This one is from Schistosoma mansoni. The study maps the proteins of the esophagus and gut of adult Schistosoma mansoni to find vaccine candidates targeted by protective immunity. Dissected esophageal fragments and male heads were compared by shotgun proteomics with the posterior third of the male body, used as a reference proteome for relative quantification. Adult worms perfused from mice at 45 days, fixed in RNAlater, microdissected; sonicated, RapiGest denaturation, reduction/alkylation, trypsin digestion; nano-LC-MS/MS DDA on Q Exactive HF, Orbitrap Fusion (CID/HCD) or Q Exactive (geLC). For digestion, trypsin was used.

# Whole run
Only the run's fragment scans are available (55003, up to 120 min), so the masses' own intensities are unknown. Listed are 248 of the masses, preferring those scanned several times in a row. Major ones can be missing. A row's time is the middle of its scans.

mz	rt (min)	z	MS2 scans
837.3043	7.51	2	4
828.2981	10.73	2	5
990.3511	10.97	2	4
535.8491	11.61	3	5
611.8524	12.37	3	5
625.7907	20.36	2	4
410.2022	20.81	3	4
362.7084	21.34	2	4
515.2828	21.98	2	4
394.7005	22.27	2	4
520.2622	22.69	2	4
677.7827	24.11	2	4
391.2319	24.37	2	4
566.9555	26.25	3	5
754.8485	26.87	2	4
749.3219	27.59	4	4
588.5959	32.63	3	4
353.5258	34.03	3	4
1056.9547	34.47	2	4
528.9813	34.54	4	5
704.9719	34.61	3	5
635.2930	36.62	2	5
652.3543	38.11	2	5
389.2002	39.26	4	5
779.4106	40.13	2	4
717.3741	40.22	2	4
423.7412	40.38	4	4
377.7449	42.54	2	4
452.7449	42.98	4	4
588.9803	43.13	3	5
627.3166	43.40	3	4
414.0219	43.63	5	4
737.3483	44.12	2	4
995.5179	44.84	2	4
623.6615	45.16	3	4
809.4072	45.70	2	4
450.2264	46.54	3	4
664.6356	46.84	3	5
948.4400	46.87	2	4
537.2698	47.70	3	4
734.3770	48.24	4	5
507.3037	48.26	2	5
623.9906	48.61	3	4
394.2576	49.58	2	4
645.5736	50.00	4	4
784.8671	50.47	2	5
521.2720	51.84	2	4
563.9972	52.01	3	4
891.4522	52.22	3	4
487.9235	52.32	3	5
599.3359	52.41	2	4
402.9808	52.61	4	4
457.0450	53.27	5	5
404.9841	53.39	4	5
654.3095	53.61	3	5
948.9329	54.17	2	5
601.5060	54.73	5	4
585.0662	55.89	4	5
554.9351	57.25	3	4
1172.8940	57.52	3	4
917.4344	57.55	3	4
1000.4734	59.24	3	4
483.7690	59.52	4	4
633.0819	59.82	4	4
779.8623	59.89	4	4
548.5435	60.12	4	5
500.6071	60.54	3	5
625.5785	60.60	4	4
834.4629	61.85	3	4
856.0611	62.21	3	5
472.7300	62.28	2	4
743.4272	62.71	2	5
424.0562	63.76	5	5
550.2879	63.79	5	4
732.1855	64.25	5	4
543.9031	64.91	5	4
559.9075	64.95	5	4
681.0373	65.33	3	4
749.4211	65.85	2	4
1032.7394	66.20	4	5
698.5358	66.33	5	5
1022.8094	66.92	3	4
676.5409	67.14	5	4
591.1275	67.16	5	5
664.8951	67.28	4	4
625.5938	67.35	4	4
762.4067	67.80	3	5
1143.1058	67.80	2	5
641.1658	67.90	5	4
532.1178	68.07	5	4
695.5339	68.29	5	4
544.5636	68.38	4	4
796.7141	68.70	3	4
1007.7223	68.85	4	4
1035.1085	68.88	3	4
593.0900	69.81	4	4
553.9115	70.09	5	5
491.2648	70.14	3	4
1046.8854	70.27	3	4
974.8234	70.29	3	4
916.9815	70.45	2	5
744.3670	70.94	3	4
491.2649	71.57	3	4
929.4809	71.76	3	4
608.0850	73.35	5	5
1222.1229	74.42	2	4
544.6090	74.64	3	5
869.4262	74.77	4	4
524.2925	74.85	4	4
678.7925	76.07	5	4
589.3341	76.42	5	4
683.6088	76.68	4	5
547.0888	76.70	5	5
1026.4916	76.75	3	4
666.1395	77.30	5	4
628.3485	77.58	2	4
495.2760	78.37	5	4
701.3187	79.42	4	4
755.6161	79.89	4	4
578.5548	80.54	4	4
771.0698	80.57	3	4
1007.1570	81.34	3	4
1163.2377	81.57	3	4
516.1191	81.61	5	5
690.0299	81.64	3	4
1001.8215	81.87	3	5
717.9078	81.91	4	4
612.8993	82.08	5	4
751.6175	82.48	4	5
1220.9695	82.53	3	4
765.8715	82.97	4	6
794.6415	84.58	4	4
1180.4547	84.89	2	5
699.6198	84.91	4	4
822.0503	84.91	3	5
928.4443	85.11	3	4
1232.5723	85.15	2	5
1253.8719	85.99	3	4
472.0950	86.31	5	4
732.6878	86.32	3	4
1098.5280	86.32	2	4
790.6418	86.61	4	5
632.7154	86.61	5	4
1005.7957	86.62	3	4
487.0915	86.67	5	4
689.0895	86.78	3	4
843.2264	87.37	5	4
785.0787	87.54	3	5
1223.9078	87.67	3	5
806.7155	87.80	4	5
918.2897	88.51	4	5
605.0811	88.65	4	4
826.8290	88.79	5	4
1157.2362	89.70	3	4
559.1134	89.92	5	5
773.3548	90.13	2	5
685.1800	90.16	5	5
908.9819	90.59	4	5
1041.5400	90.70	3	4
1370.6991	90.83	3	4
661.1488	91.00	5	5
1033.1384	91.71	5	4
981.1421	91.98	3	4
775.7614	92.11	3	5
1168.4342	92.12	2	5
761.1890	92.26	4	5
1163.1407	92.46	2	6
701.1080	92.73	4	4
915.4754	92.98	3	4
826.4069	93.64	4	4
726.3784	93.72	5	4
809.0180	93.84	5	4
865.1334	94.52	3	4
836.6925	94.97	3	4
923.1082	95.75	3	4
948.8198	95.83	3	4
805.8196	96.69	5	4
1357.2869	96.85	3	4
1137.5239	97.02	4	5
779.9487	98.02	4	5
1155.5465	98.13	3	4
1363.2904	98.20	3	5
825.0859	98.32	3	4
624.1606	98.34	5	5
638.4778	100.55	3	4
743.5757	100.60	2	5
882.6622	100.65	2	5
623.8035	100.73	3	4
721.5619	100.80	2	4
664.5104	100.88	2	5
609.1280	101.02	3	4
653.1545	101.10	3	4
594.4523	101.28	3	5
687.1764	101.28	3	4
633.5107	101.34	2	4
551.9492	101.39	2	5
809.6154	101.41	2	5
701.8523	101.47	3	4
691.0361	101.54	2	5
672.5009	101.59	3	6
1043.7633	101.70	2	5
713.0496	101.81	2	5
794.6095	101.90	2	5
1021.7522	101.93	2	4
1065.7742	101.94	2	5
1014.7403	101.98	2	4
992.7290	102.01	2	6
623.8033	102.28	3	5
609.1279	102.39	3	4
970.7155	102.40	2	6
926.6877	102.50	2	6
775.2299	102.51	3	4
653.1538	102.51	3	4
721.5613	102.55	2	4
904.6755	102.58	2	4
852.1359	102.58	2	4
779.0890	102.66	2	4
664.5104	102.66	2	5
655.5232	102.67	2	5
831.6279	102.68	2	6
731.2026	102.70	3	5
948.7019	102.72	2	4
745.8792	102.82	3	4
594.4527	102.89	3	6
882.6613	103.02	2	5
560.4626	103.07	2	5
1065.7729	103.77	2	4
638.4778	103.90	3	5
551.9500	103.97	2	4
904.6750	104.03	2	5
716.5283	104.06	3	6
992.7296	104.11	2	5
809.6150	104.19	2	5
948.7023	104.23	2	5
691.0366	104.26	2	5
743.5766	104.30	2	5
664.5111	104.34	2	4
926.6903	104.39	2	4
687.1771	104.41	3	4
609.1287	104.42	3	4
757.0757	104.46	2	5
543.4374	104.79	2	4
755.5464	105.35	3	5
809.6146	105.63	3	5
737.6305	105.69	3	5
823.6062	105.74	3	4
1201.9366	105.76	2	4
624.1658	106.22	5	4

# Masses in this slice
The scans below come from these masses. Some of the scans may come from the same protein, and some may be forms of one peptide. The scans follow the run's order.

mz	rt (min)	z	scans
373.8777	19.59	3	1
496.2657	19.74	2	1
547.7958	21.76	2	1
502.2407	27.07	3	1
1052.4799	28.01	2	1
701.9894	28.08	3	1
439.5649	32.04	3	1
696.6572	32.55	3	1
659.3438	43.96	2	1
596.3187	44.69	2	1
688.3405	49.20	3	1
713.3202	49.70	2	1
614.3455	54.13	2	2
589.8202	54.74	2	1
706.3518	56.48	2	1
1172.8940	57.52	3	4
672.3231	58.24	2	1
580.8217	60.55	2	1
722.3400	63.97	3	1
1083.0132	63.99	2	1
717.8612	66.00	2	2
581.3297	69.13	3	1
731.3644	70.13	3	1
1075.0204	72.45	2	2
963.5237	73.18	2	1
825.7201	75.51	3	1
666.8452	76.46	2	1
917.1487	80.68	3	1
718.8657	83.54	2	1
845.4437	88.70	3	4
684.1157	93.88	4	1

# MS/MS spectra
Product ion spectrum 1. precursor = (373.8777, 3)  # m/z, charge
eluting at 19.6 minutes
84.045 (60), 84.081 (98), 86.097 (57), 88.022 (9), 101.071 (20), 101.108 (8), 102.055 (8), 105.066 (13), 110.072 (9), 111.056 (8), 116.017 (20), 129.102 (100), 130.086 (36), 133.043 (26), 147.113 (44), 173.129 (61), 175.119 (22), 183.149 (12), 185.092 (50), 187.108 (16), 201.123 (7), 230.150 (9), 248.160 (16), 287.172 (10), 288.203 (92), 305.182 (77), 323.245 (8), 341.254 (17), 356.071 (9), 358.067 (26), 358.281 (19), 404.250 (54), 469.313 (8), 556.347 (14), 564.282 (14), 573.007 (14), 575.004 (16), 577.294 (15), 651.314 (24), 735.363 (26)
Proposed peptide: KIVQSC[Carbamidomethyl]VGTK 0.99
Assignments: 84.045 = Q-NH3 immonium, 84.081 = K-NH3 immonium, 86.097 = L/I immonium, 101.071 = Q immonium, 101.108 = a1, 129.102 = y1-H2O, 130.086 = y1-NH3, 133.043 = C(cam) immonium, 147.113 = y1, 230.150 = y2-H2O, 248.160 = y2, 287.172 = y3-H2O, 305.182 = y3, 323.245 = b3-H2O, 341.254 = b3, 404.250 = y4, 469.313 = b4, 556.347 = b5, 564.282 = y5, 651.314 = y6

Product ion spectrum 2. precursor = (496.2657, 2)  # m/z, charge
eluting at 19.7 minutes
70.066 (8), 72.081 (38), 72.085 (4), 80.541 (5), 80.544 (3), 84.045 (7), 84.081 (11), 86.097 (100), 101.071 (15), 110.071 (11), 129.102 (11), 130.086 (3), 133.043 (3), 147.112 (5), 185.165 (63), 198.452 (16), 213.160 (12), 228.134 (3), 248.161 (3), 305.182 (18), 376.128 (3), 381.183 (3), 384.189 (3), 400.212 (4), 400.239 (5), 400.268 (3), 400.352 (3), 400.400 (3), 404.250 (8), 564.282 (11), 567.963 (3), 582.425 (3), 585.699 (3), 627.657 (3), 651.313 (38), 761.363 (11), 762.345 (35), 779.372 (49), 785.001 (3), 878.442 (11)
Compared with scan 1, this peptide measures about 128.09 Da lighter. The peaks in common include scan 1's y1, y2, y3, y4, y5 and y6. Moved by the same mass: scan 1's b3 to 213.160 (b2 here).
Proposed peptide: IVQSC[Carbamidomethyl]VGTK 0.99
Assignments: 72.081 = V immonium, 84.045 = Q-NH3 immonium, 84.081 = K-NH3 immonium, 86.097 = L/I immonium, 101.071 = Q immonium, 129.102 = y1-H2O, 130.086 = y1-NH3, 133.043 = C(cam) immonium, 147.112 = y1, 185.165 = a2, 213.160 = b2, 228.134 = internal VQ, 248.161 = y2, 305.182 = y3, 376.128 = internal QSC[Carbamidomethyl], 381.183 = y7-H2O^2, 404.250 = y4, 564.282 = y5, 651.313 = y6, 761.363 = y7-H2O, 762.345 = y7-NH3, 779.372 = y7, 878.442 = y8

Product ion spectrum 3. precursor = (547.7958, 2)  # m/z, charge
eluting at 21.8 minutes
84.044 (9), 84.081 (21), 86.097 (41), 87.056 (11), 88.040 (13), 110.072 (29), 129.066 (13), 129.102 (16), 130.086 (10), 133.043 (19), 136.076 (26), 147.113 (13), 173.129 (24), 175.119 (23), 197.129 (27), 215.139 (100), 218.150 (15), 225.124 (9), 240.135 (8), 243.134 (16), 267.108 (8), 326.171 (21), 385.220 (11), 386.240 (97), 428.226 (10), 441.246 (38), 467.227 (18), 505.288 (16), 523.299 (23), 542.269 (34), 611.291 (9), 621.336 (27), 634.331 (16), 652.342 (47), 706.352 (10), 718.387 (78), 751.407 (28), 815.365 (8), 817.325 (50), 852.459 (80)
Proposed peptide: EITVEHPAAK 0.99
Assignments: 84.044 = E-H2O immonium, 84.081 = K-NH3 immonium, 86.097 = L/I immonium, 110.072 = H immonium, 129.102 = y1-H2O, 130.086 = y1-NH3, 147.113 = y1, 215.139 = a2, 218.150 = y2, 225.124 = b2-H2O, 240.135 = internal PAA, 243.134 = b2, 267.108 = internal EH, 326.171 = b3-H2O, 386.240 = y4, 467.227 = internal TVEH, 523.299 = y5, 634.331 = y6-H2O, 652.342 = y6, 751.407 = y7, 852.459 = y8

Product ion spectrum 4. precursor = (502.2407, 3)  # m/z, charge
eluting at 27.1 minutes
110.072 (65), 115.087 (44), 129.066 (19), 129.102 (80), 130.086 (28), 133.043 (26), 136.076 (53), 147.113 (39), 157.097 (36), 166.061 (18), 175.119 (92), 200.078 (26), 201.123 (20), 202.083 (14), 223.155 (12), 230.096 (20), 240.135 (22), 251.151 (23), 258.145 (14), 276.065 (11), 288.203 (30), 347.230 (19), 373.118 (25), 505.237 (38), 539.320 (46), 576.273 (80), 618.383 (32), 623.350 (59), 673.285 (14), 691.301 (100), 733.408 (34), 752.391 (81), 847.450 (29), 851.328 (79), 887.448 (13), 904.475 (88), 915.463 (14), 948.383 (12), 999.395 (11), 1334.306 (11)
Proposed peptide: EKLSVPC[Carbamidomethyl]DASNER 0.99
Assignments: 133.043 = C(cam) immonium, 175.119 = y1, 240.135 = b2-H2O, 258.145 = b2, 373.118 = internal PC[Carbamidomethyl]D, 505.237 = y4, 539.320 = b5-H2O, 576.273 = y5, 673.285 = y6-H2O, 691.301 = y6, 851.328 = y7, 948.383 = y8

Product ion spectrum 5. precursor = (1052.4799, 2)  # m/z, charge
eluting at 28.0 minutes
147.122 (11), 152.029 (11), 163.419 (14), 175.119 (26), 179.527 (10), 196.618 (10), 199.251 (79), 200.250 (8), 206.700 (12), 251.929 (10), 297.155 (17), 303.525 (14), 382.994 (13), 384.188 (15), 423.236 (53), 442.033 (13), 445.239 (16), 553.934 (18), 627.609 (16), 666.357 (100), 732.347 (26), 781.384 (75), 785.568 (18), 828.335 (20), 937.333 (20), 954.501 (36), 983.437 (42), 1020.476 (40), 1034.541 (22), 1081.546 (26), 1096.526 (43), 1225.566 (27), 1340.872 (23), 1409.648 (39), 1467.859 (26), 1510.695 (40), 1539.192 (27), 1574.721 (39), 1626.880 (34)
Proposed peptide: KGESQTTM[Oxidation]ELSDDKDFTR 0.99
Assignments: 175.119 = y1, 297.155 = b3-H2O, 384.188 = b4-H2O, 423.236 = y3, 666.357 = y5, 732.347 = b7, 781.384 = y6, 983.437 = y8, 1020.476 = precursor-CH4SO^2, 1096.526 = y9, 1225.566 = y10, 1409.648 = y12-CH4SO, 1510.695 = y13-CH4SO

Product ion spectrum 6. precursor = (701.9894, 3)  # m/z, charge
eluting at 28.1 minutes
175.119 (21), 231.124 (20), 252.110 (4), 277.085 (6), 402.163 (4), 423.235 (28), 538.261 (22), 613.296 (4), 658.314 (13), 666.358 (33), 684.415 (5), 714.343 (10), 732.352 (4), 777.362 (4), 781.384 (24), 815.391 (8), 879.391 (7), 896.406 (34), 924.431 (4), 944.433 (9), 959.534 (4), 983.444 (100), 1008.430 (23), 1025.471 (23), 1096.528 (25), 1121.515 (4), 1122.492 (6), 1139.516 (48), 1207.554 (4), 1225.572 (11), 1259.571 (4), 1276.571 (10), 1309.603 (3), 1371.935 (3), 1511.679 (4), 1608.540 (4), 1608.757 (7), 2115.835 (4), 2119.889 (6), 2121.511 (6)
The same neutral mass as scan 5, at another charge and at about the same time. Shared peaks include scan 5's b7, y1, y3, y5, y6, y8, y9 and y10.
Proposed peptide: KGESQTTM[Oxidation]ELSDDKDFTR 0.99
Assignments: 175.119 = y1, 277.085 = internal M[Oxidation]E, 402.163 = internal GESQ, 423.235 = y3, 538.261 = y4, 666.358 = y5, 714.343 = b7-H2O, 732.352 = b7, 781.384 = y6, 815.391 = b8-CH4SO, 879.391 = b8, 896.406 = y7, 944.433 = b9-CH4SO, 983.444 = y8, 1008.430 = b9, 1096.528 = y9, 1121.515 = b10, 1207.554 = y10-H2O, 1225.572 = y10, 1259.571 = b12-CH4SO
Likely interfering peptide: KHNTFEC[Carbamidomethyl]ELAR (2+), giving 777.362 = y6, 924.431 = y7, 1025.471 = y8, 1139.516 = y9, 1276.571 = y10

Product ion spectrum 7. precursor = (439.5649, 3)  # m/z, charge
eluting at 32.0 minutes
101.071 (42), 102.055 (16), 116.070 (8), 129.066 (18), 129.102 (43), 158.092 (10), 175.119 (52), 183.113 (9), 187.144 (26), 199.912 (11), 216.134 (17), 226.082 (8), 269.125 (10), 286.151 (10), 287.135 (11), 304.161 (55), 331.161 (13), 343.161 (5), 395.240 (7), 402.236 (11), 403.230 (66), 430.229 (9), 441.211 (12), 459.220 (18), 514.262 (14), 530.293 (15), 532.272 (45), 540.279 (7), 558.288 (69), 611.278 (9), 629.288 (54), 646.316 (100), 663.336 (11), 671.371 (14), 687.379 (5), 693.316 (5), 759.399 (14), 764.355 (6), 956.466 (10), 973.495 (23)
Proposed peptide: GASKDVLNEVER 0.99
Assignments: 101.071 = a2, 102.055 = E immonium, 129.066 = b2, 158.092 = y1-NH3, 175.119 = y1, 216.134 = internal SK, 286.151 = y2-H2O, 287.135 = y2-NH3, 304.161 = y2, 331.161 = internal SKD, 343.161 = internal NEV, 403.230 = y3, 430.229 = internal SKDV, 441.211 = b5-H2O, 459.220 = b5, 514.262 = y4-H2O, 530.293 = a6, 532.272 = y4, 540.279 = b6-H2O, 558.288 = b6, 629.288 = y5-NH3, 646.316 = y5, 671.371 = b7, 759.399 = y6, 956.466 = y8-NH3, 973.495 = y8

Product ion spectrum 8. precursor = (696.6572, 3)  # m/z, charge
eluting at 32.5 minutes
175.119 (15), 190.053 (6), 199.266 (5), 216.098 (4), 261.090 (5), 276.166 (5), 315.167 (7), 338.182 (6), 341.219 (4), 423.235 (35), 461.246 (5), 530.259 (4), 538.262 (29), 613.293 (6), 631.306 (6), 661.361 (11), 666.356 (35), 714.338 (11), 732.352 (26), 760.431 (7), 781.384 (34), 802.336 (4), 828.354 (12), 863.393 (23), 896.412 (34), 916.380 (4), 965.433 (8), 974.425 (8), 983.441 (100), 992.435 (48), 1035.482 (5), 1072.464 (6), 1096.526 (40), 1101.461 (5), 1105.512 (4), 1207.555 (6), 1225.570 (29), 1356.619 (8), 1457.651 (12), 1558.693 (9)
Relative to scan 5, this peptide measures about 16.00 Da lighter. Shared peaks include scan 5's b7, y1, y3, y5, y6, y8, y9 and y10.
Proposed peptide: KGESQTTMELSDDKDFTR 0.99
Assignments: 175.119 = y1, 216.098 = internal SQ, 261.090 = internal ME, 276.166 = y2, 315.167 = b3, 423.235 = y3, 530.259 = b5, 538.262 = y4, 613.293 = y10^2, 631.306 = b6, 666.356 = y5, 714.338 = b7-H2O, 732.352 = b7, 781.384 = y6, 863.393 = b8, 896.412 = y7, 965.433 = y8-H2O, 974.425 = b9-H2O, 983.441 = y8, 992.435 = b9, 1096.526 = y9, 1105.512 = b10, 1207.555 = y10-H2O, 1225.570 = y10, 1356.619 = y11, 1457.651 = y12, 1558.693 = y13

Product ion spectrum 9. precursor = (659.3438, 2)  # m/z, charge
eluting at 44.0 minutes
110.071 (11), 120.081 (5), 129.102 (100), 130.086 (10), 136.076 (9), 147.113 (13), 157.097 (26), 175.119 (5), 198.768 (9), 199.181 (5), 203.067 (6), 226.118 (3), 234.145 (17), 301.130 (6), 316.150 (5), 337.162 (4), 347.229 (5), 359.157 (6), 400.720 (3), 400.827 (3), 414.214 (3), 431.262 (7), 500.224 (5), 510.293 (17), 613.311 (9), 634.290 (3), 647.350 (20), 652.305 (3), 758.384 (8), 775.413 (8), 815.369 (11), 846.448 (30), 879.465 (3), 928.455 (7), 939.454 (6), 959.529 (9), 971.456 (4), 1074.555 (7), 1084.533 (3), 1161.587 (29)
Proposed peptide: GVSDLAQHYLSK 0.99
Assignments: 110.071 = H immonium, 129.102 = a2, 130.086 = y1-NH3, 136.076 = Y immonium, 147.113 = y1, 157.097 = b2, 203.067 = internal SD, 226.118 = b3-H2O, 234.145 = y2, 301.130 = internal HY, 316.150 = internal SDL, 337.162 = internal AQH, 347.229 = y3, 359.157 = b4, 414.214 = internal HYL, 500.224 = internal AQHY, 510.293 = y4, 647.350 = y5, 758.384 = y6-NH3, 775.413 = y6, 846.448 = y7, 959.529 = y8, 971.456 = b9, 1074.555 = y9, 1084.533 = b10, 1161.587 = y10

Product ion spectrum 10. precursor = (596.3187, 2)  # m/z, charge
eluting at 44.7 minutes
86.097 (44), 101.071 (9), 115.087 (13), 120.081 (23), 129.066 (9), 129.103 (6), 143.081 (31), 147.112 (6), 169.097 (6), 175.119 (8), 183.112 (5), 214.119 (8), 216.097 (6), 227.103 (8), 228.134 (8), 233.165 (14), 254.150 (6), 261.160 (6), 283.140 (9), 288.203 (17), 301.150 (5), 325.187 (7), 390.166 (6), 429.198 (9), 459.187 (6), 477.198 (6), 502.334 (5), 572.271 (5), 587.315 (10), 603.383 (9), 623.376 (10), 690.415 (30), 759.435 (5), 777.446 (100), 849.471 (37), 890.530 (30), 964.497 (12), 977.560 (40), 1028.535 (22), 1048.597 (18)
Proposed peptide: GAVDPEYSIIK 0.99
Assignments: 86.097 = L/I immonium, 101.071 = a2, 129.066 = b2, 129.103 = y1-H2O, 147.112 = y1, 228.134 = b3, 390.166 = internal PEY, 477.198 = internal PEYS, 587.315 = precursor-H2O^2, 623.376 = y5, 849.471 = y7, 964.497 = y8
Likely interfering peptide: AAASLSSTLLTR (2+), giving 143.081 = b2, 175.119 = y1, 214.119 = b3, 301.150 = b4, 502.334 = y4, 603.383 = y5, 690.415 = y6, 777.446 = y7, 890.530 = y8, 977.560 = y9, 1048.597 = y10

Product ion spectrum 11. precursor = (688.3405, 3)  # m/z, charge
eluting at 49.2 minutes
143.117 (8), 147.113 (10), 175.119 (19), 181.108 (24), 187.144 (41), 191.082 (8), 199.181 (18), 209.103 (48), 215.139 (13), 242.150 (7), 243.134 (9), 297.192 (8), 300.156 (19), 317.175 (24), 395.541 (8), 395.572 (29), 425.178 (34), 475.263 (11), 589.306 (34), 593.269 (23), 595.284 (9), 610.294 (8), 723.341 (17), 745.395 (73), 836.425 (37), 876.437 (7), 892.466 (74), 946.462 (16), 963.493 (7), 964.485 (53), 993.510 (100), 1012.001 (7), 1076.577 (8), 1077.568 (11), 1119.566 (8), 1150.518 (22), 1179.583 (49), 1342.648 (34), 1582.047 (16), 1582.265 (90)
Proposed peptide: HATDPAKYWTFGVNGVSGR 0.99
Assignments: 175.119 = y1, 181.108 = a2, 209.103 = b2, 297.192 = internal PAK, 425.178 = b4, 475.263 = y5, 589.306 = y6, 593.269 = b6, 745.395 = y8, 892.466 = y9, 993.510 = y10, 1179.583 = y11, 1342.648 = y12

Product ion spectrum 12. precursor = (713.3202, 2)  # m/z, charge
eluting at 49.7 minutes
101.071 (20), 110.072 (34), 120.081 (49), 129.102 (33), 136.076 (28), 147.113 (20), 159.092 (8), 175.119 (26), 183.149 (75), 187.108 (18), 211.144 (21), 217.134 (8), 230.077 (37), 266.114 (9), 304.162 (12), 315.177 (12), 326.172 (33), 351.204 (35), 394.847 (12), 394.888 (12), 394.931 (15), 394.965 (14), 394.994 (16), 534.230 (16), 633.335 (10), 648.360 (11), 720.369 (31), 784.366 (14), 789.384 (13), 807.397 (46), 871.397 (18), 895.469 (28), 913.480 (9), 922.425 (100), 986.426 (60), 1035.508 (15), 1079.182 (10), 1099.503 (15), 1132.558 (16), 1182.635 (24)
Proposed peptide: DNPLDSSVEFM[Oxidation]R 0.99
Assignments: 120.081 = F immonium, 175.119 = y1, 230.077 = b2, 326.172 = internal PLD, 633.335 = y5-CH4SO, 720.369 = y6-CH4SO, 784.366 = y6, 807.397 = y7-CH4SO, 871.397 = y7, 922.425 = y8-CH4SO, 986.426 = y8, 1035.508 = y9-CH4SO, 1099.503 = y9, 1132.558 = y10-CH4SO

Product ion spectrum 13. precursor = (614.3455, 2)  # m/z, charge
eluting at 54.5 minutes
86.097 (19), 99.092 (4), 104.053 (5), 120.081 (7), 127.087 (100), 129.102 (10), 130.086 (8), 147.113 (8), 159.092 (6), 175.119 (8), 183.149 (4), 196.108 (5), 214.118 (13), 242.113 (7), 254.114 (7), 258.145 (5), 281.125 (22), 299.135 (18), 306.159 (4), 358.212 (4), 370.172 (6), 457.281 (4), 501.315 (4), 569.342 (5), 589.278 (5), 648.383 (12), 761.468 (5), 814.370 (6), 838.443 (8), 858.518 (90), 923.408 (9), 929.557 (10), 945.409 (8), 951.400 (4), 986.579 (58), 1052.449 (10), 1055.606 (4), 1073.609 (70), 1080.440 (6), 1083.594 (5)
Proposed peptide: [Carbamidomethyl]-PSGAPLFVLNR 0.70; or another sequence or form 0.30
Assignments: 86.097 = L/I immonium, 120.081 = F immonium, 127.087 = a1, 175.119 = y1, 214.118 = a2, 242.113 = b2, 281.125 = b3-H2O, 299.135 = b3, 358.212 = internal PLF, 370.172 = b4, 457.281 = internal PLFV, 501.315 = y4, 648.383 = y5, 761.468 = y6, 858.518 = y7, 929.557 = y8, 986.579 = y9, 1055.606 = y10-H2O, 1073.609 = y10

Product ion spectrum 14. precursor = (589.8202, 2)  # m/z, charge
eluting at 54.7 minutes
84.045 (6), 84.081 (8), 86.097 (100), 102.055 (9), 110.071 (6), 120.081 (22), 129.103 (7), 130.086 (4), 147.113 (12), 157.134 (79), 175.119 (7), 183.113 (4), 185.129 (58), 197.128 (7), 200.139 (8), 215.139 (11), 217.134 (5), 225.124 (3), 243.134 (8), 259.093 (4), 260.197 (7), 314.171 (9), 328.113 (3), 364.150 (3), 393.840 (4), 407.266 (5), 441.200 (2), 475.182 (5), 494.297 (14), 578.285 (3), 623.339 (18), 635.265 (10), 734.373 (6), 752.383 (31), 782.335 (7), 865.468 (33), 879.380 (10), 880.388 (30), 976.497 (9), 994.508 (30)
Proposed peptide: ALEIEESFIK 0.99
Assignments: 84.045 = E-H2O immonium, 84.081 = K-NH3 immonium, 86.097 = L/I immonium, 102.055 = E immonium, 120.081 = F immonium, 129.103 = y1-H2O, 130.086 = y1-NH3, 147.113 = y1, 157.134 = a2, 185.129 = b2, 215.139 = internal LE-CO, 225.124 = internal LE-H2O, 243.134 = internal LE, 259.093 = internal EE, 260.197 = y2, 314.171 = b3, 364.150 = internal ESF, 407.266 = y3, 494.297 = y4, 623.339 = y5, 734.373 = y6-H2O, 752.383 = y6, 865.468 = y7, 976.497 = y8-H2O, 994.508 = y8

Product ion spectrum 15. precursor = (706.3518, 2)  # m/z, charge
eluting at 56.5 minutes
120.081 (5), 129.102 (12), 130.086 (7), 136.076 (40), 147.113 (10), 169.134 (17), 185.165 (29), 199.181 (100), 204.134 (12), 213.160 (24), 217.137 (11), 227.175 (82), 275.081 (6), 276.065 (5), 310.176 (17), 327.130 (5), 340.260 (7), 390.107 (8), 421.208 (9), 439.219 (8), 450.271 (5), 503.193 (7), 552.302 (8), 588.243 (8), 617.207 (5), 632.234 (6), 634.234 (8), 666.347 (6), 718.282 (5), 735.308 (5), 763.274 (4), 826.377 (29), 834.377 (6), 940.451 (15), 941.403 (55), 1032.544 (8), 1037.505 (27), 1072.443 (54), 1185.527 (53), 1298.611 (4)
Proposed peptide: ILLMDC[Carbamidomethyl]NLEYK 0.99
Assignments: 129.102 = y1-H2O, 130.086 = y1-NH3, 136.076 = Y immonium, 147.113 = y1, 199.181 = a2, 227.175 = b2, 275.081 = internal C[Carbamidomethyl]N, 276.065 = internal DC[Carbamidomethyl], 310.176 = y2, 340.260 = b3, 390.107 = internal DC[Carbamidomethyl]N, 421.208 = y3-H2O, 439.219 = y3, 503.193 = internal DC[Carbamidomethyl]NL, 552.302 = y4, 666.347 = y5, 826.377 = y6, 941.403 = y7, 1072.443 = y8, 1185.527 = y9, 1298.611 = y10

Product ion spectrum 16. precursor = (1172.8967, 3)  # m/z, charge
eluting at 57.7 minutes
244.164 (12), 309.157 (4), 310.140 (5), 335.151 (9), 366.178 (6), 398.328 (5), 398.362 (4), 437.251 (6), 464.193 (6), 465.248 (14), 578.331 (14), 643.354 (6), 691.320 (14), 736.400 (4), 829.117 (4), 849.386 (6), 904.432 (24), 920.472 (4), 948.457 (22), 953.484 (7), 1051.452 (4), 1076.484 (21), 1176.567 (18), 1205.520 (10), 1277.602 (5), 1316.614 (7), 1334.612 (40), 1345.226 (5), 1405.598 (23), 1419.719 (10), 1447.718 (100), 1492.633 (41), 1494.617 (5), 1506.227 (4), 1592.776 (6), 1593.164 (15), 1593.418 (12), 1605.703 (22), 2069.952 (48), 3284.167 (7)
Proposed peptide: unassigned

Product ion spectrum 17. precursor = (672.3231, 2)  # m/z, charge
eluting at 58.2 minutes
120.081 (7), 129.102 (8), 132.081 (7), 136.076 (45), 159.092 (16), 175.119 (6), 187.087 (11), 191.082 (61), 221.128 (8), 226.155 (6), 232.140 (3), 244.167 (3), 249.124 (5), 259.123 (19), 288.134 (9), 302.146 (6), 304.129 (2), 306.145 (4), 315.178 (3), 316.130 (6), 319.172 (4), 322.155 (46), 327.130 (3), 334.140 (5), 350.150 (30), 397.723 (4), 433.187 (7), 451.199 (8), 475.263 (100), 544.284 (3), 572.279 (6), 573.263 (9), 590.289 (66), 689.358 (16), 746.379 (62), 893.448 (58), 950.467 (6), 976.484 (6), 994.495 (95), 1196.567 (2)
Proposed peptide: YWTFGVN[Deamidated]GVSGR 0.99
Assignments: 120.081 = F immonium, 136.076 = Y immonium, 159.092 = W immonium, 175.119 = y1, 221.128 = internal TF-CO, 232.140 = y2, 249.124 = internal TF, 288.134 = internal WT, 302.146 = y3-NH3, 306.145 = internal TFG, 319.172 = y3, 322.155 = a2, 350.150 = b2, 433.187 = b3-H2O, 451.199 = b3, 475.263 = y5, 572.279 = y6-H2O, 573.263 = y6-NH3, 590.289 = y6, 689.358 = y7, 746.379 = y8, 893.448 = y9, 976.484 = y10-H2O, 994.495 = y10

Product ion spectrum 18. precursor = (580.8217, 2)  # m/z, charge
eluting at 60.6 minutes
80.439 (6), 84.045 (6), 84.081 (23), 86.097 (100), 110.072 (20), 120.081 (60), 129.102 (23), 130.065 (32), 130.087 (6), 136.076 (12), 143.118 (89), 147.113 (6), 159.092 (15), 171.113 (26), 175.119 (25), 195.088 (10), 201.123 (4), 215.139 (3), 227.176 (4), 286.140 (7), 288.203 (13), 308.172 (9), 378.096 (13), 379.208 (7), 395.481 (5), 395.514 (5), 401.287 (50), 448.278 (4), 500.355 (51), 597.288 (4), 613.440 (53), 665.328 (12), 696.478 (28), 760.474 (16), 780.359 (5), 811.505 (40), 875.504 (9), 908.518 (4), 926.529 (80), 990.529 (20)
Proposed peptide: GLDDM[Oxidation]LVLLR 0.99
Assignments: 86.097 = L/I immonium, 143.118 = a2, 171.113 = b2, 175.119 = y1, 227.176 = internal LL, 286.140 = b3, 288.203 = y2, 378.096 = internal DDM[Oxidation], 401.287 = y3, 500.355 = y4, 597.288 = b6-CH4SO, 613.440 = y5, 696.478 = y6-CH4SO, 760.474 = y6, 811.505 = y7-CH4SO, 875.504 = y7, 926.529 = y8-CH4SO, 990.529 = y8
Likely interfering peptide: GHLAFWTFDGC[Carbamidomethyl]TLSK (3+), giving 147.113 = y1, 195.088 = b2, 308.172 = b3, 379.208 = b4, 448.278 = y4, 665.328 = y6, 780.359 = y7

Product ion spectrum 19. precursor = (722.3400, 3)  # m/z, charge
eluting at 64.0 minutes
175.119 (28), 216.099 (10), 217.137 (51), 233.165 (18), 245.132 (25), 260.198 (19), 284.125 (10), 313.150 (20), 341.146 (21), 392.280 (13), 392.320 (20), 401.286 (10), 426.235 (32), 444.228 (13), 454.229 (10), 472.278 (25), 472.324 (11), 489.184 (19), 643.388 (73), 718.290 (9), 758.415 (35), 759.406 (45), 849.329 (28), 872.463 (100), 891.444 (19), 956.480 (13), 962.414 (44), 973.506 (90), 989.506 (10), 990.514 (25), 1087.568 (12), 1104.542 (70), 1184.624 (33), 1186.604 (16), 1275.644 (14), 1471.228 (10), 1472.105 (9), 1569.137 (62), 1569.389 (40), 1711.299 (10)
Proposed peptide: MLM[Oxidation]DPMGGIVMTNDGNAILR 0.65; or MLMDPM[Oxidation]GGIVMTNDGNAILR 0.20; or another sequence or form 0.15
Assignments (top candidate): 175.119 = y1, 216.099 = internal TN, 217.137 = a2, 245.132 = b2, 401.286 = y3, 472.324 = y4, 489.184 = b4-H2O, 643.388 = y6, 758.415 = y7, 849.329 = b8, 872.463 = y8, 956.480 = y9-NH3, 962.414 = b9, 973.506 = y9, 1104.542 = y10

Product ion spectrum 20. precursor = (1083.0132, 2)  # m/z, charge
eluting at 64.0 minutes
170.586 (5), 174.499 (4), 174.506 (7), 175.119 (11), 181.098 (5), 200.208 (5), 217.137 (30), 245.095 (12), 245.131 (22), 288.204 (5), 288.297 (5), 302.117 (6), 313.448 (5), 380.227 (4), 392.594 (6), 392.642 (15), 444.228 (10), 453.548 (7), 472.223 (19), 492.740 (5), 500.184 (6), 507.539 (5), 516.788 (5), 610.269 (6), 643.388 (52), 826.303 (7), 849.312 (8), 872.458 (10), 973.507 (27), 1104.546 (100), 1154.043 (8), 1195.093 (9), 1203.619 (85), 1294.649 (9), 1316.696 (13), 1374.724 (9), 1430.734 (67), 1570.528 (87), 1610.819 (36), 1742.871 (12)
Proposed peptide: MLMDPM[Oxidation]GGIVMTNDGNAILR 0.65; or MLM[Oxidation]DPMGGIVMTNDGNAILR 0.30
Assignments (top candidate): 175.119 = y1, 217.137 = a2, 245.095 = internal PM[Oxidation], 245.131 = b2, 288.204 = y2, 302.117 = internal PM[Oxidation]G, 472.223 = internal PM[Oxidation]GGI, 643.388 = y6, 872.458 = y8, 973.507 = y9, 1104.546 = y10, 1203.619 = y11, 1316.696 = y12, 1430.734 = y14

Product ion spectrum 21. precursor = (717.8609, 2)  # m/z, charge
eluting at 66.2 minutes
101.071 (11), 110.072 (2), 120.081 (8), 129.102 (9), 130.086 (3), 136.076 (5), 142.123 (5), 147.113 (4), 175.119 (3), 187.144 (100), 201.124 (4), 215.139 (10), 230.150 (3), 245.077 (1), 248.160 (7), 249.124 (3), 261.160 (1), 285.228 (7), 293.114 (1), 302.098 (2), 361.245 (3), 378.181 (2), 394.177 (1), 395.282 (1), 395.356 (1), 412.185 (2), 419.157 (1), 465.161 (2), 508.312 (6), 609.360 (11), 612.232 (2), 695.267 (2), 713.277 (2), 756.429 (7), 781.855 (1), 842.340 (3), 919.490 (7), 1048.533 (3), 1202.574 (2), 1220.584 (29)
Proposed peptide: TIGDEYFTFITK 0.99
Assignments: 120.081 = F immonium, 129.102 = y1-H2O, 130.086 = y1-NH3, 136.076 = Y immonium, 147.113 = y1, 187.144 = a2, 215.139 = b2, 230.150 = y2-H2O, 245.077 = internal DE, 248.160 = y2, 249.124 = internal FT, 261.160 = internal FI, 293.114 = internal EY, 302.098 = internal GDE, 361.245 = y3, 394.177 = internal YFT-H2O, 412.185 = internal YFT, 465.161 = internal GDEY, 508.312 = y4, 609.360 = y5, 756.429 = y6, 919.490 = y7, 1048.533 = y8, 1202.574 = y10-H2O, 1220.584 = y10

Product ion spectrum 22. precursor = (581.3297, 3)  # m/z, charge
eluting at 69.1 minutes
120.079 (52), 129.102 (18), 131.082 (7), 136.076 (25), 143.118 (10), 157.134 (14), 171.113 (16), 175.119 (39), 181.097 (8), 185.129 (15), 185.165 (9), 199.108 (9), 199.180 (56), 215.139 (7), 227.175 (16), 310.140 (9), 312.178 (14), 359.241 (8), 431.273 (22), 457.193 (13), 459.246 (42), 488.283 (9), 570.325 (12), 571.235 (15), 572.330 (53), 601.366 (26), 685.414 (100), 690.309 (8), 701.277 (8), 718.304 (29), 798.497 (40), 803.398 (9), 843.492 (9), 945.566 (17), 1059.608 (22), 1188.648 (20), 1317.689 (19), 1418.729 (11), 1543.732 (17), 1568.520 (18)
Proposed peptide: ILPTEENFILLFHR 0.90
Assignments: 120.079 = F immonium, 171.113 = internal PT-CO, 175.119 = y1, 181.097 = internal PT-H2O, 199.108 = internal PT, 199.180 = a2, 227.175 = b2, 312.178 = y2, 457.193 = internal PTEE, 459.246 = y3, 488.283 = internal NFIL, 571.235 = internal PTEEN, 572.330 = y4, 685.414 = y5, 718.304 = internal PTEENF, 798.497 = y6, 945.566 = y7, 1059.608 = y8, 1188.648 = y9, 1317.689 = y10, 1418.729 = y11

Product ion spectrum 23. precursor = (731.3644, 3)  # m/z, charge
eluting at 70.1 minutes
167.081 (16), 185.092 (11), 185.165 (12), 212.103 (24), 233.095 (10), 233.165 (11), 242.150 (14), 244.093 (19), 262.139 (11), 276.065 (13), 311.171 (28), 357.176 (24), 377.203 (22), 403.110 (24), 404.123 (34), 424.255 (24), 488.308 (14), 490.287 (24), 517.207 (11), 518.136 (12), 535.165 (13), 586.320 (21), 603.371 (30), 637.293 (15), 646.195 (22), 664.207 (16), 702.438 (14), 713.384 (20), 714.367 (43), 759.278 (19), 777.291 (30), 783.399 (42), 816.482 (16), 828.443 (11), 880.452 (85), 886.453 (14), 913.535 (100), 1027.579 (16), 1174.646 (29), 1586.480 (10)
Proposed peptide: EMC[Carbamidomethyl]DQIIQFNPNVLITEK 0.99
Assignments: 212.103 = internal NP, 233.095 = a2, 242.150 = internal QI, 244.093 = internal DQ, 276.065 = internal C[Carbamidomethyl]D, 311.171 = internal PNV, 357.176 = internal DQI, 377.203 = y3, 403.110 = b3-H2O, 404.123 = internal C[Carbamidomethyl]DQ, 424.255 = internal PNVL, 490.287 = y4, 517.207 = internal C[Carbamidomethyl]DQI, 518.136 = b4-H2O, 535.165 = internal MC[Carbamidomethyl]DQ, 603.371 = y5, 646.195 = b5-H2O, 664.207 = b5, 702.438 = y6, 759.278 = b6-H2O, 777.291 = b6, 816.482 = y7, 913.535 = y8, 1027.579 = y9, 1174.646 = y10

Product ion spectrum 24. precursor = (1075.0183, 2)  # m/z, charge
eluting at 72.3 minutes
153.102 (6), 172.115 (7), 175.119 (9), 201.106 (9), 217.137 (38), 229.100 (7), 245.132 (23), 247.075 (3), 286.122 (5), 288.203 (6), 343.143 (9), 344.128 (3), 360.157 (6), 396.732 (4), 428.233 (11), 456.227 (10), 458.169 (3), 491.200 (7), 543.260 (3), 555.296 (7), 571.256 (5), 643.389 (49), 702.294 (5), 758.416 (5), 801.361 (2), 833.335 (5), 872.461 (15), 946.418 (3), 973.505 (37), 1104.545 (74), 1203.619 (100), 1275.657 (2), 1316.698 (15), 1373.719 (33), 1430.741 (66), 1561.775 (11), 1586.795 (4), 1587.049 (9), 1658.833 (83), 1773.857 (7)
Proposed peptide: MLMDPMGGIVMTNDGNAILR 0.99
Assignments: 175.119 = y1, 201.106 = internal PM-CO, 217.137 = a2, 229.100 = internal PM, 245.132 = b2, 247.075 = internal MD, 286.122 = internal PMG, 288.203 = y2, 343.143 = internal PMGG, 344.128 = internal MDP, 360.157 = internal LMD, 456.227 = internal PMGGI, 491.200 = b4, 555.296 = internal PMGGIV, 643.389 = y6, 758.416 = y7, 833.335 = b8, 872.461 = y8, 946.418 = b9, 973.505 = y9, 1104.545 = y10, 1203.619 = y11, 1316.698 = y12, 1373.719 = y13, 1430.741 = y14, 1561.775 = y15, 1658.833 = y16, 1773.857 = y17

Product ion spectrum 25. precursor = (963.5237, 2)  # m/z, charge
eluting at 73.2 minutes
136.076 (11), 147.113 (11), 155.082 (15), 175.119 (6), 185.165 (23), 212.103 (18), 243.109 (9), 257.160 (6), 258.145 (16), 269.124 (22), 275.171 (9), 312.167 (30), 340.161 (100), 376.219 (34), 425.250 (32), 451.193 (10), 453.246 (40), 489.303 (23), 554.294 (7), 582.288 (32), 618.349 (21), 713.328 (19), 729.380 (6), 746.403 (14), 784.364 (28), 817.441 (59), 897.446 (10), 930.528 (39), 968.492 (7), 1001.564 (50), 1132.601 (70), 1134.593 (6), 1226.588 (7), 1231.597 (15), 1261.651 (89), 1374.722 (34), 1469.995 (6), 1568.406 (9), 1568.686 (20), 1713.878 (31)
Proposed peptide: LVPGGGAIEMALAQELTQK 0.99
Assignments: 147.113 = y1, 155.082 = internal PG, 185.165 = a2, 212.103 = internal PGG, 243.109 = internal GGGA, 257.160 = y2-H2O, 258.145 = y2-NH3, 269.124 = internal PGGG, 275.171 = y2, 340.161 = internal PGGGA, 376.219 = y3, 453.246 = internal PGGGAI, 489.303 = y4, 618.349 = y5, 729.380 = y6-NH3, 746.403 = y6, 817.441 = y7, 930.528 = y8, 1001.564 = y9, 1132.601 = y10, 1261.651 = y11, 1374.722 = y12, 1713.878 = y17

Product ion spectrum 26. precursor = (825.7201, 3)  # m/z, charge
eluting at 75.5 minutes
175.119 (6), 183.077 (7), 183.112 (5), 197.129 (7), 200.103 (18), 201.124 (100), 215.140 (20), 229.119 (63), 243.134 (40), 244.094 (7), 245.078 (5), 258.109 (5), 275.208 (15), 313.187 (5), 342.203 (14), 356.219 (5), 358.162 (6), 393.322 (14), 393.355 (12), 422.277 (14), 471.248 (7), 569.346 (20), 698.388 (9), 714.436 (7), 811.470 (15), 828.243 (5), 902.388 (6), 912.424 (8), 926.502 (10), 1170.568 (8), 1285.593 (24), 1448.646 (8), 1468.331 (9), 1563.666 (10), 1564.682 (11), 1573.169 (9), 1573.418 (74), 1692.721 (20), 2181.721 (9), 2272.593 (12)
Proposed peptide: DLLELAQEDYDEDDLEFFKK 0.99
Assignments: 200.103 = internal AQ, 201.124 = a2, 215.140 = internal LE-CO, 229.119 = b2, 243.134 = internal LE, 245.078 = internal ED, 258.109 = internal QE, 275.208 = y2, 313.187 = internal LAQ, 342.203 = b3, 356.219 = internal LLE, 358.162 = internal DLE, 422.277 = y3, 471.248 = b4, 569.346 = y4, 698.388 = y5, 811.470 = y6, 902.388 = y14-NH3^2, 926.502 = y7, 1170.568 = y9, 1285.593 = y10, 1448.646 = y11, 1692.721 = y13

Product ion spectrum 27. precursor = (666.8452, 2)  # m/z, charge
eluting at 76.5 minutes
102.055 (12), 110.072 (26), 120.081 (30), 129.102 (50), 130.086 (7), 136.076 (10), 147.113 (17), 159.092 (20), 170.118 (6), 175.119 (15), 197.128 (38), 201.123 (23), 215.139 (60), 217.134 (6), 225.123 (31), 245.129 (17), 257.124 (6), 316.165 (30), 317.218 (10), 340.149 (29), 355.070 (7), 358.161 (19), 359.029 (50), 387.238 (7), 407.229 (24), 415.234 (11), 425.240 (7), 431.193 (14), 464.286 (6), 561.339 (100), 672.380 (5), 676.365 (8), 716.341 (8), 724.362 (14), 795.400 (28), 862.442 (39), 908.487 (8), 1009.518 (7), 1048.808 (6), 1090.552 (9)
Proposed peptide: ELDIWDPFAVK 0.99
Assignments: 102.055 = a1, 120.081 = F immonium, 129.102 = y1-H2O, 130.086 = y1-NH3, 147.113 = y1, 159.092 = W immonium, 215.139 = a2, 217.134 = internal PF-CO, 225.123 = b2-H2O, 245.129 = internal PF, 316.165 = internal PFA, 317.218 = y3, 340.149 = b3-H2O, 358.161 = b3, 415.234 = internal PFAV, 431.193 = internal DPFA, 464.286 = y4, 561.339 = y5, 676.365 = y6, 862.442 = y7, 1090.552 = y9

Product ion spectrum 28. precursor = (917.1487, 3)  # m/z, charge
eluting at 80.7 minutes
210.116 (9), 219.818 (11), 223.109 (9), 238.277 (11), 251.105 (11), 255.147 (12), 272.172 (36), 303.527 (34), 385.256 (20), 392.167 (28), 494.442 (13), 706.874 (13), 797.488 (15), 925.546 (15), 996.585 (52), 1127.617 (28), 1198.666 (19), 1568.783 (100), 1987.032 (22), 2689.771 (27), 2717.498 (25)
Proposed peptide: SKSVNSAVQQM[Oxidation]VYLAMAQALEVIPR 0.90
Assignments: 255.147 = y2-NH3, 272.172 = y2, 385.256 = y3, 797.488 = y7, 925.546 = y8, 996.585 = y9, 1127.617 = y10, 1198.666 = y11

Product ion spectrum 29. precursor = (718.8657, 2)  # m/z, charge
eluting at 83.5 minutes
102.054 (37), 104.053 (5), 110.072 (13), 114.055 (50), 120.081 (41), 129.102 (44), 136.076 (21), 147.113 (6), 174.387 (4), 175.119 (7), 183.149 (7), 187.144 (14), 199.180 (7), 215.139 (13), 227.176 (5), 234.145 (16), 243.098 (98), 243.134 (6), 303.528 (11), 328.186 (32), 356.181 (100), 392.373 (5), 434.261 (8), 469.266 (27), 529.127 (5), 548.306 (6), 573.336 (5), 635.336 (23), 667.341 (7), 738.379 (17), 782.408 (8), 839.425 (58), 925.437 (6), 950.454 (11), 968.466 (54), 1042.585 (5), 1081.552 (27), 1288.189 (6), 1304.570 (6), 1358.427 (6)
Proposed peptide: [Acetyl]-AELLEGFSNSLSK 0.99
Assignments: 102.054 = E immonium, 114.055 = b1, 120.081 = F immonium, 129.102 = y1-H2O, 147.113 = y1, 199.180 = internal LL-CO, 215.139 = internal EL-CO, 227.176 = internal LL, 234.145 = y2, 243.098 = b2, 243.134 = internal EL, 328.186 = a3, 356.181 = b3, 434.261 = y4, 469.266 = b4, 548.306 = y5, 635.336 = y6, 782.408 = y7, 839.425 = y8, 950.454 = y9-H2O, 968.466 = y9, 1081.552 = y10

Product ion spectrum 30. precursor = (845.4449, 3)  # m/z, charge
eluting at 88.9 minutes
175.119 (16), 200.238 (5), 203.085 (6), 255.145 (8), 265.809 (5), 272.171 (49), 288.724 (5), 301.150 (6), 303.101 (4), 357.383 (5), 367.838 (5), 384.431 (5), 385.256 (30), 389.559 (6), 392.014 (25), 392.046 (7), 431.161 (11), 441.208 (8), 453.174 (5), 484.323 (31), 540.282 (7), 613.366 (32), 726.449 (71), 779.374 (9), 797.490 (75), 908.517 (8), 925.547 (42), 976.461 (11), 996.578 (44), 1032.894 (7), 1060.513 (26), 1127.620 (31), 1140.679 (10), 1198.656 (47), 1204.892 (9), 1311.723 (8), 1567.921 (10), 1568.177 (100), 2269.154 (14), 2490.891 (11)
Relative to scan 28, this peptide measures about 215.11 Da lighter. Shared peaks include scan 28's y2, y3, y7, y8, y9, y10 and y11.
Proposed peptide: SVNSAVQQM[Oxidation]VYLAMAQALEVIPR 0.99
Assignments: 175.119 = y1, 203.085 = internal AM, 255.145 = y2-NH3, 272.171 = y2, 301.150 = b3, 385.256 = y3, 441.208 = b5-H2O, 484.323 = y4, 540.282 = b6-H2O, 613.366 = y5, 726.449 = y6, 797.490 = y7, 908.517 = y8-NH3, 925.547 = y8, 996.578 = y9, 1060.513 = b10, 1127.620 = y10, 1198.656 = y11

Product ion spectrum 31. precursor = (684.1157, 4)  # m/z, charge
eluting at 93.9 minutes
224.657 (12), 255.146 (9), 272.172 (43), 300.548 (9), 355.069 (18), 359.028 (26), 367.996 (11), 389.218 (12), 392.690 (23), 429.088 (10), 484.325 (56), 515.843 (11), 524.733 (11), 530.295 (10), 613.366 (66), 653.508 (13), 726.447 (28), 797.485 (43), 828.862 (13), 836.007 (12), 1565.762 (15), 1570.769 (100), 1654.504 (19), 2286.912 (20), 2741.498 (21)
Compared with scan 30, the neutral mass is about 199.12 Da heavier. The peaks in common include that scan's y2, y4, y5, y6 and y7.
Proposed peptide: SKSVNSAVQQMVYLAMAQALEVIPR 0.60; or another sequence or form 0.40
Assignments: 255.146 = y2-NH3, 272.172 = y2, 484.325 = y4, 613.366 = y5, 726.447 = y6, 797.485 = y7

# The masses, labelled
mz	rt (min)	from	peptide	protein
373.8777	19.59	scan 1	KIVQSC[Carbamidomethyl]VGTK	T-complex protein 1 subunit gamma (A0A3Q0KEY1)
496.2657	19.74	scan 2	IVQSC[Carbamidomethyl]VGTK	T-complex protein 1 subunit gamma (A0A3Q0KEY1)
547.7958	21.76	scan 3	EITVEHPAAK	T-complex protein 1 subunit gamma (A0A3Q0KEY1)
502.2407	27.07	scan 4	EKLSVPC[Carbamidomethyl]DASNER	T-complex protein 1 subunit gamma (A0A3Q0KEY1)
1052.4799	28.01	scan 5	KGESQTTM[Oxidation]ELSDDKDFTR	T-complex protein 1 subunit gamma (A0A3Q0KEY1)
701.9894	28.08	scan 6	KGESQTTM[Oxidation]ELSDDKDFTR	T-complex protein 1 subunit gamma (A0A3Q0KEY1)
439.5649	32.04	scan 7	GASKDVLNEVER	T-complex protein 1 subunit gamma (A0A3Q0KEY1)
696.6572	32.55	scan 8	KGESQTTMELSDDKDFTR	T-complex protein 1 subunit gamma (A0A3Q0KEY1)
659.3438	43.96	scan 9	GVSDLAQHYLSK	T-complex protein 1 subunit gamma (A0A3Q0KEY1)
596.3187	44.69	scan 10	GAVDPEYSIIK	Rab6, putative (A0A3Q0KTX8)
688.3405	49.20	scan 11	HATDPAKYWTFGVNGVSGR	T-complex protein 1 subunit gamma (A0A3Q0KEY1)
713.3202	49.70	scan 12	DNPLDSSVEFM[Oxidation]R	Calbindin-32, putative (A0A3Q0KMU9)
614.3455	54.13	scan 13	[Carbamidomethyl]-PSGAPLFVLNR (uncertain)	T-complex protein 1 subunit gamma (A0A3Q0KEY1), if the peptide is right
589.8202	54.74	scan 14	ALEIEESFIK	T-complex protein 1 subunit gamma (A0A3Q0KEY1)
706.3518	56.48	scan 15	ILLMDC[Carbamidomethyl]NLEYK	T-complex protein 1 subunit gamma (A0A3Q0KEY1)
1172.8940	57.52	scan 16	unknown	-
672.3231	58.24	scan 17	YWTFGVN[Deamidated]GVSGR	T-complex protein 1 subunit gamma (A0A3Q0KEY1)
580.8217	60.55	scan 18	GLDDM[Oxidation]LVLLR	T-complex protein 1 subunit gamma (A0A3Q0KEY1)
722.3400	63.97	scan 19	MLM[Oxidation]DPMGGIVMTNDGNAILR (site uncertain)	T-complex protein 1 subunit gamma (A0A3Q0KEY1)
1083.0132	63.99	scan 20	MLMDPM[Oxidation]GGIVMTNDGNAILR (site uncertain)	T-complex protein 1 subunit gamma (A0A3Q0KEY1)
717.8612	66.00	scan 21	TIGDEYFTFITK	T-complex protein 1 subunit gamma (A0A3Q0KEY1)
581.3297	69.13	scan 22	ILPTEENFILLFHR	Calbindin-32, putative (A0A3Q0KMU9)
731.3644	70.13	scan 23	EMC[Carbamidomethyl]DQIIQFNPNVLITEK	T-complex protein 1 subunit gamma (A0A3Q0KEY1)
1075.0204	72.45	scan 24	MLMDPMGGIVMTNDGNAILR	T-complex protein 1 subunit gamma (A0A3Q0KEY1)
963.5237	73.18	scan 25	LVPGGGAIEMALAQELTQK	T-complex protein 1 subunit gamma (A0A3Q0KEY1)
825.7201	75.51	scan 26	DLLELAQEDYDEDDLEFFKK	Calbindin-32, putative (A0A3Q0KMU9)
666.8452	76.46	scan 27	ELDIWDPFAVK	T-complex protein 1 subunit gamma (A0A3Q0KEY1)
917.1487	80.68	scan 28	SKSVNSAVQQM[Oxidation]VYLAMAQALEVIPR	T-complex protein 1 subunit gamma (A0A3Q0KEY1)
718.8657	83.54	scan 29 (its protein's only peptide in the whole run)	[Acetyl]-AELLEGFSNSLSK	SOCS box domain-containing protein (A0A5K4F3S5) (rests on one peptide)
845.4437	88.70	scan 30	SVNSAVQQM[Oxidation]VYLAMAQALEVIPR	T-complex protein 1 subunit gamma (A0A3Q0KEY1)
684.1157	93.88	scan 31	SKSVNSAVQQMVYLAMAQALEVIPR (uncertain)	T-complex protein 1 subunit gamma (A0A3Q0KEY1), if the peptide is right

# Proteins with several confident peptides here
- Scans 1, 2, 3, 4, 5, 6, 7, 8, 9, 11, 14, 15, 17, 18, 19, 20, 21, 23, 24, 25, 27, 28 and 30: 19 peptides of T-complex protein 1 subunit gamma (A0A3Q0KEY1). These scans cover residues 49-78, 129-151, 155-164, 242-310, 358-369, 382-393, 411-454, 475-493 and 499-509 of its 548 residues. Scans 13 and 31 may belong here too.
- Scans 12, 22 and 26: 3 peptides of Calbindin-32, putative (A0A3Q0KMU9). These scans cover residues 103-128 and 245-264 of its 298 residues.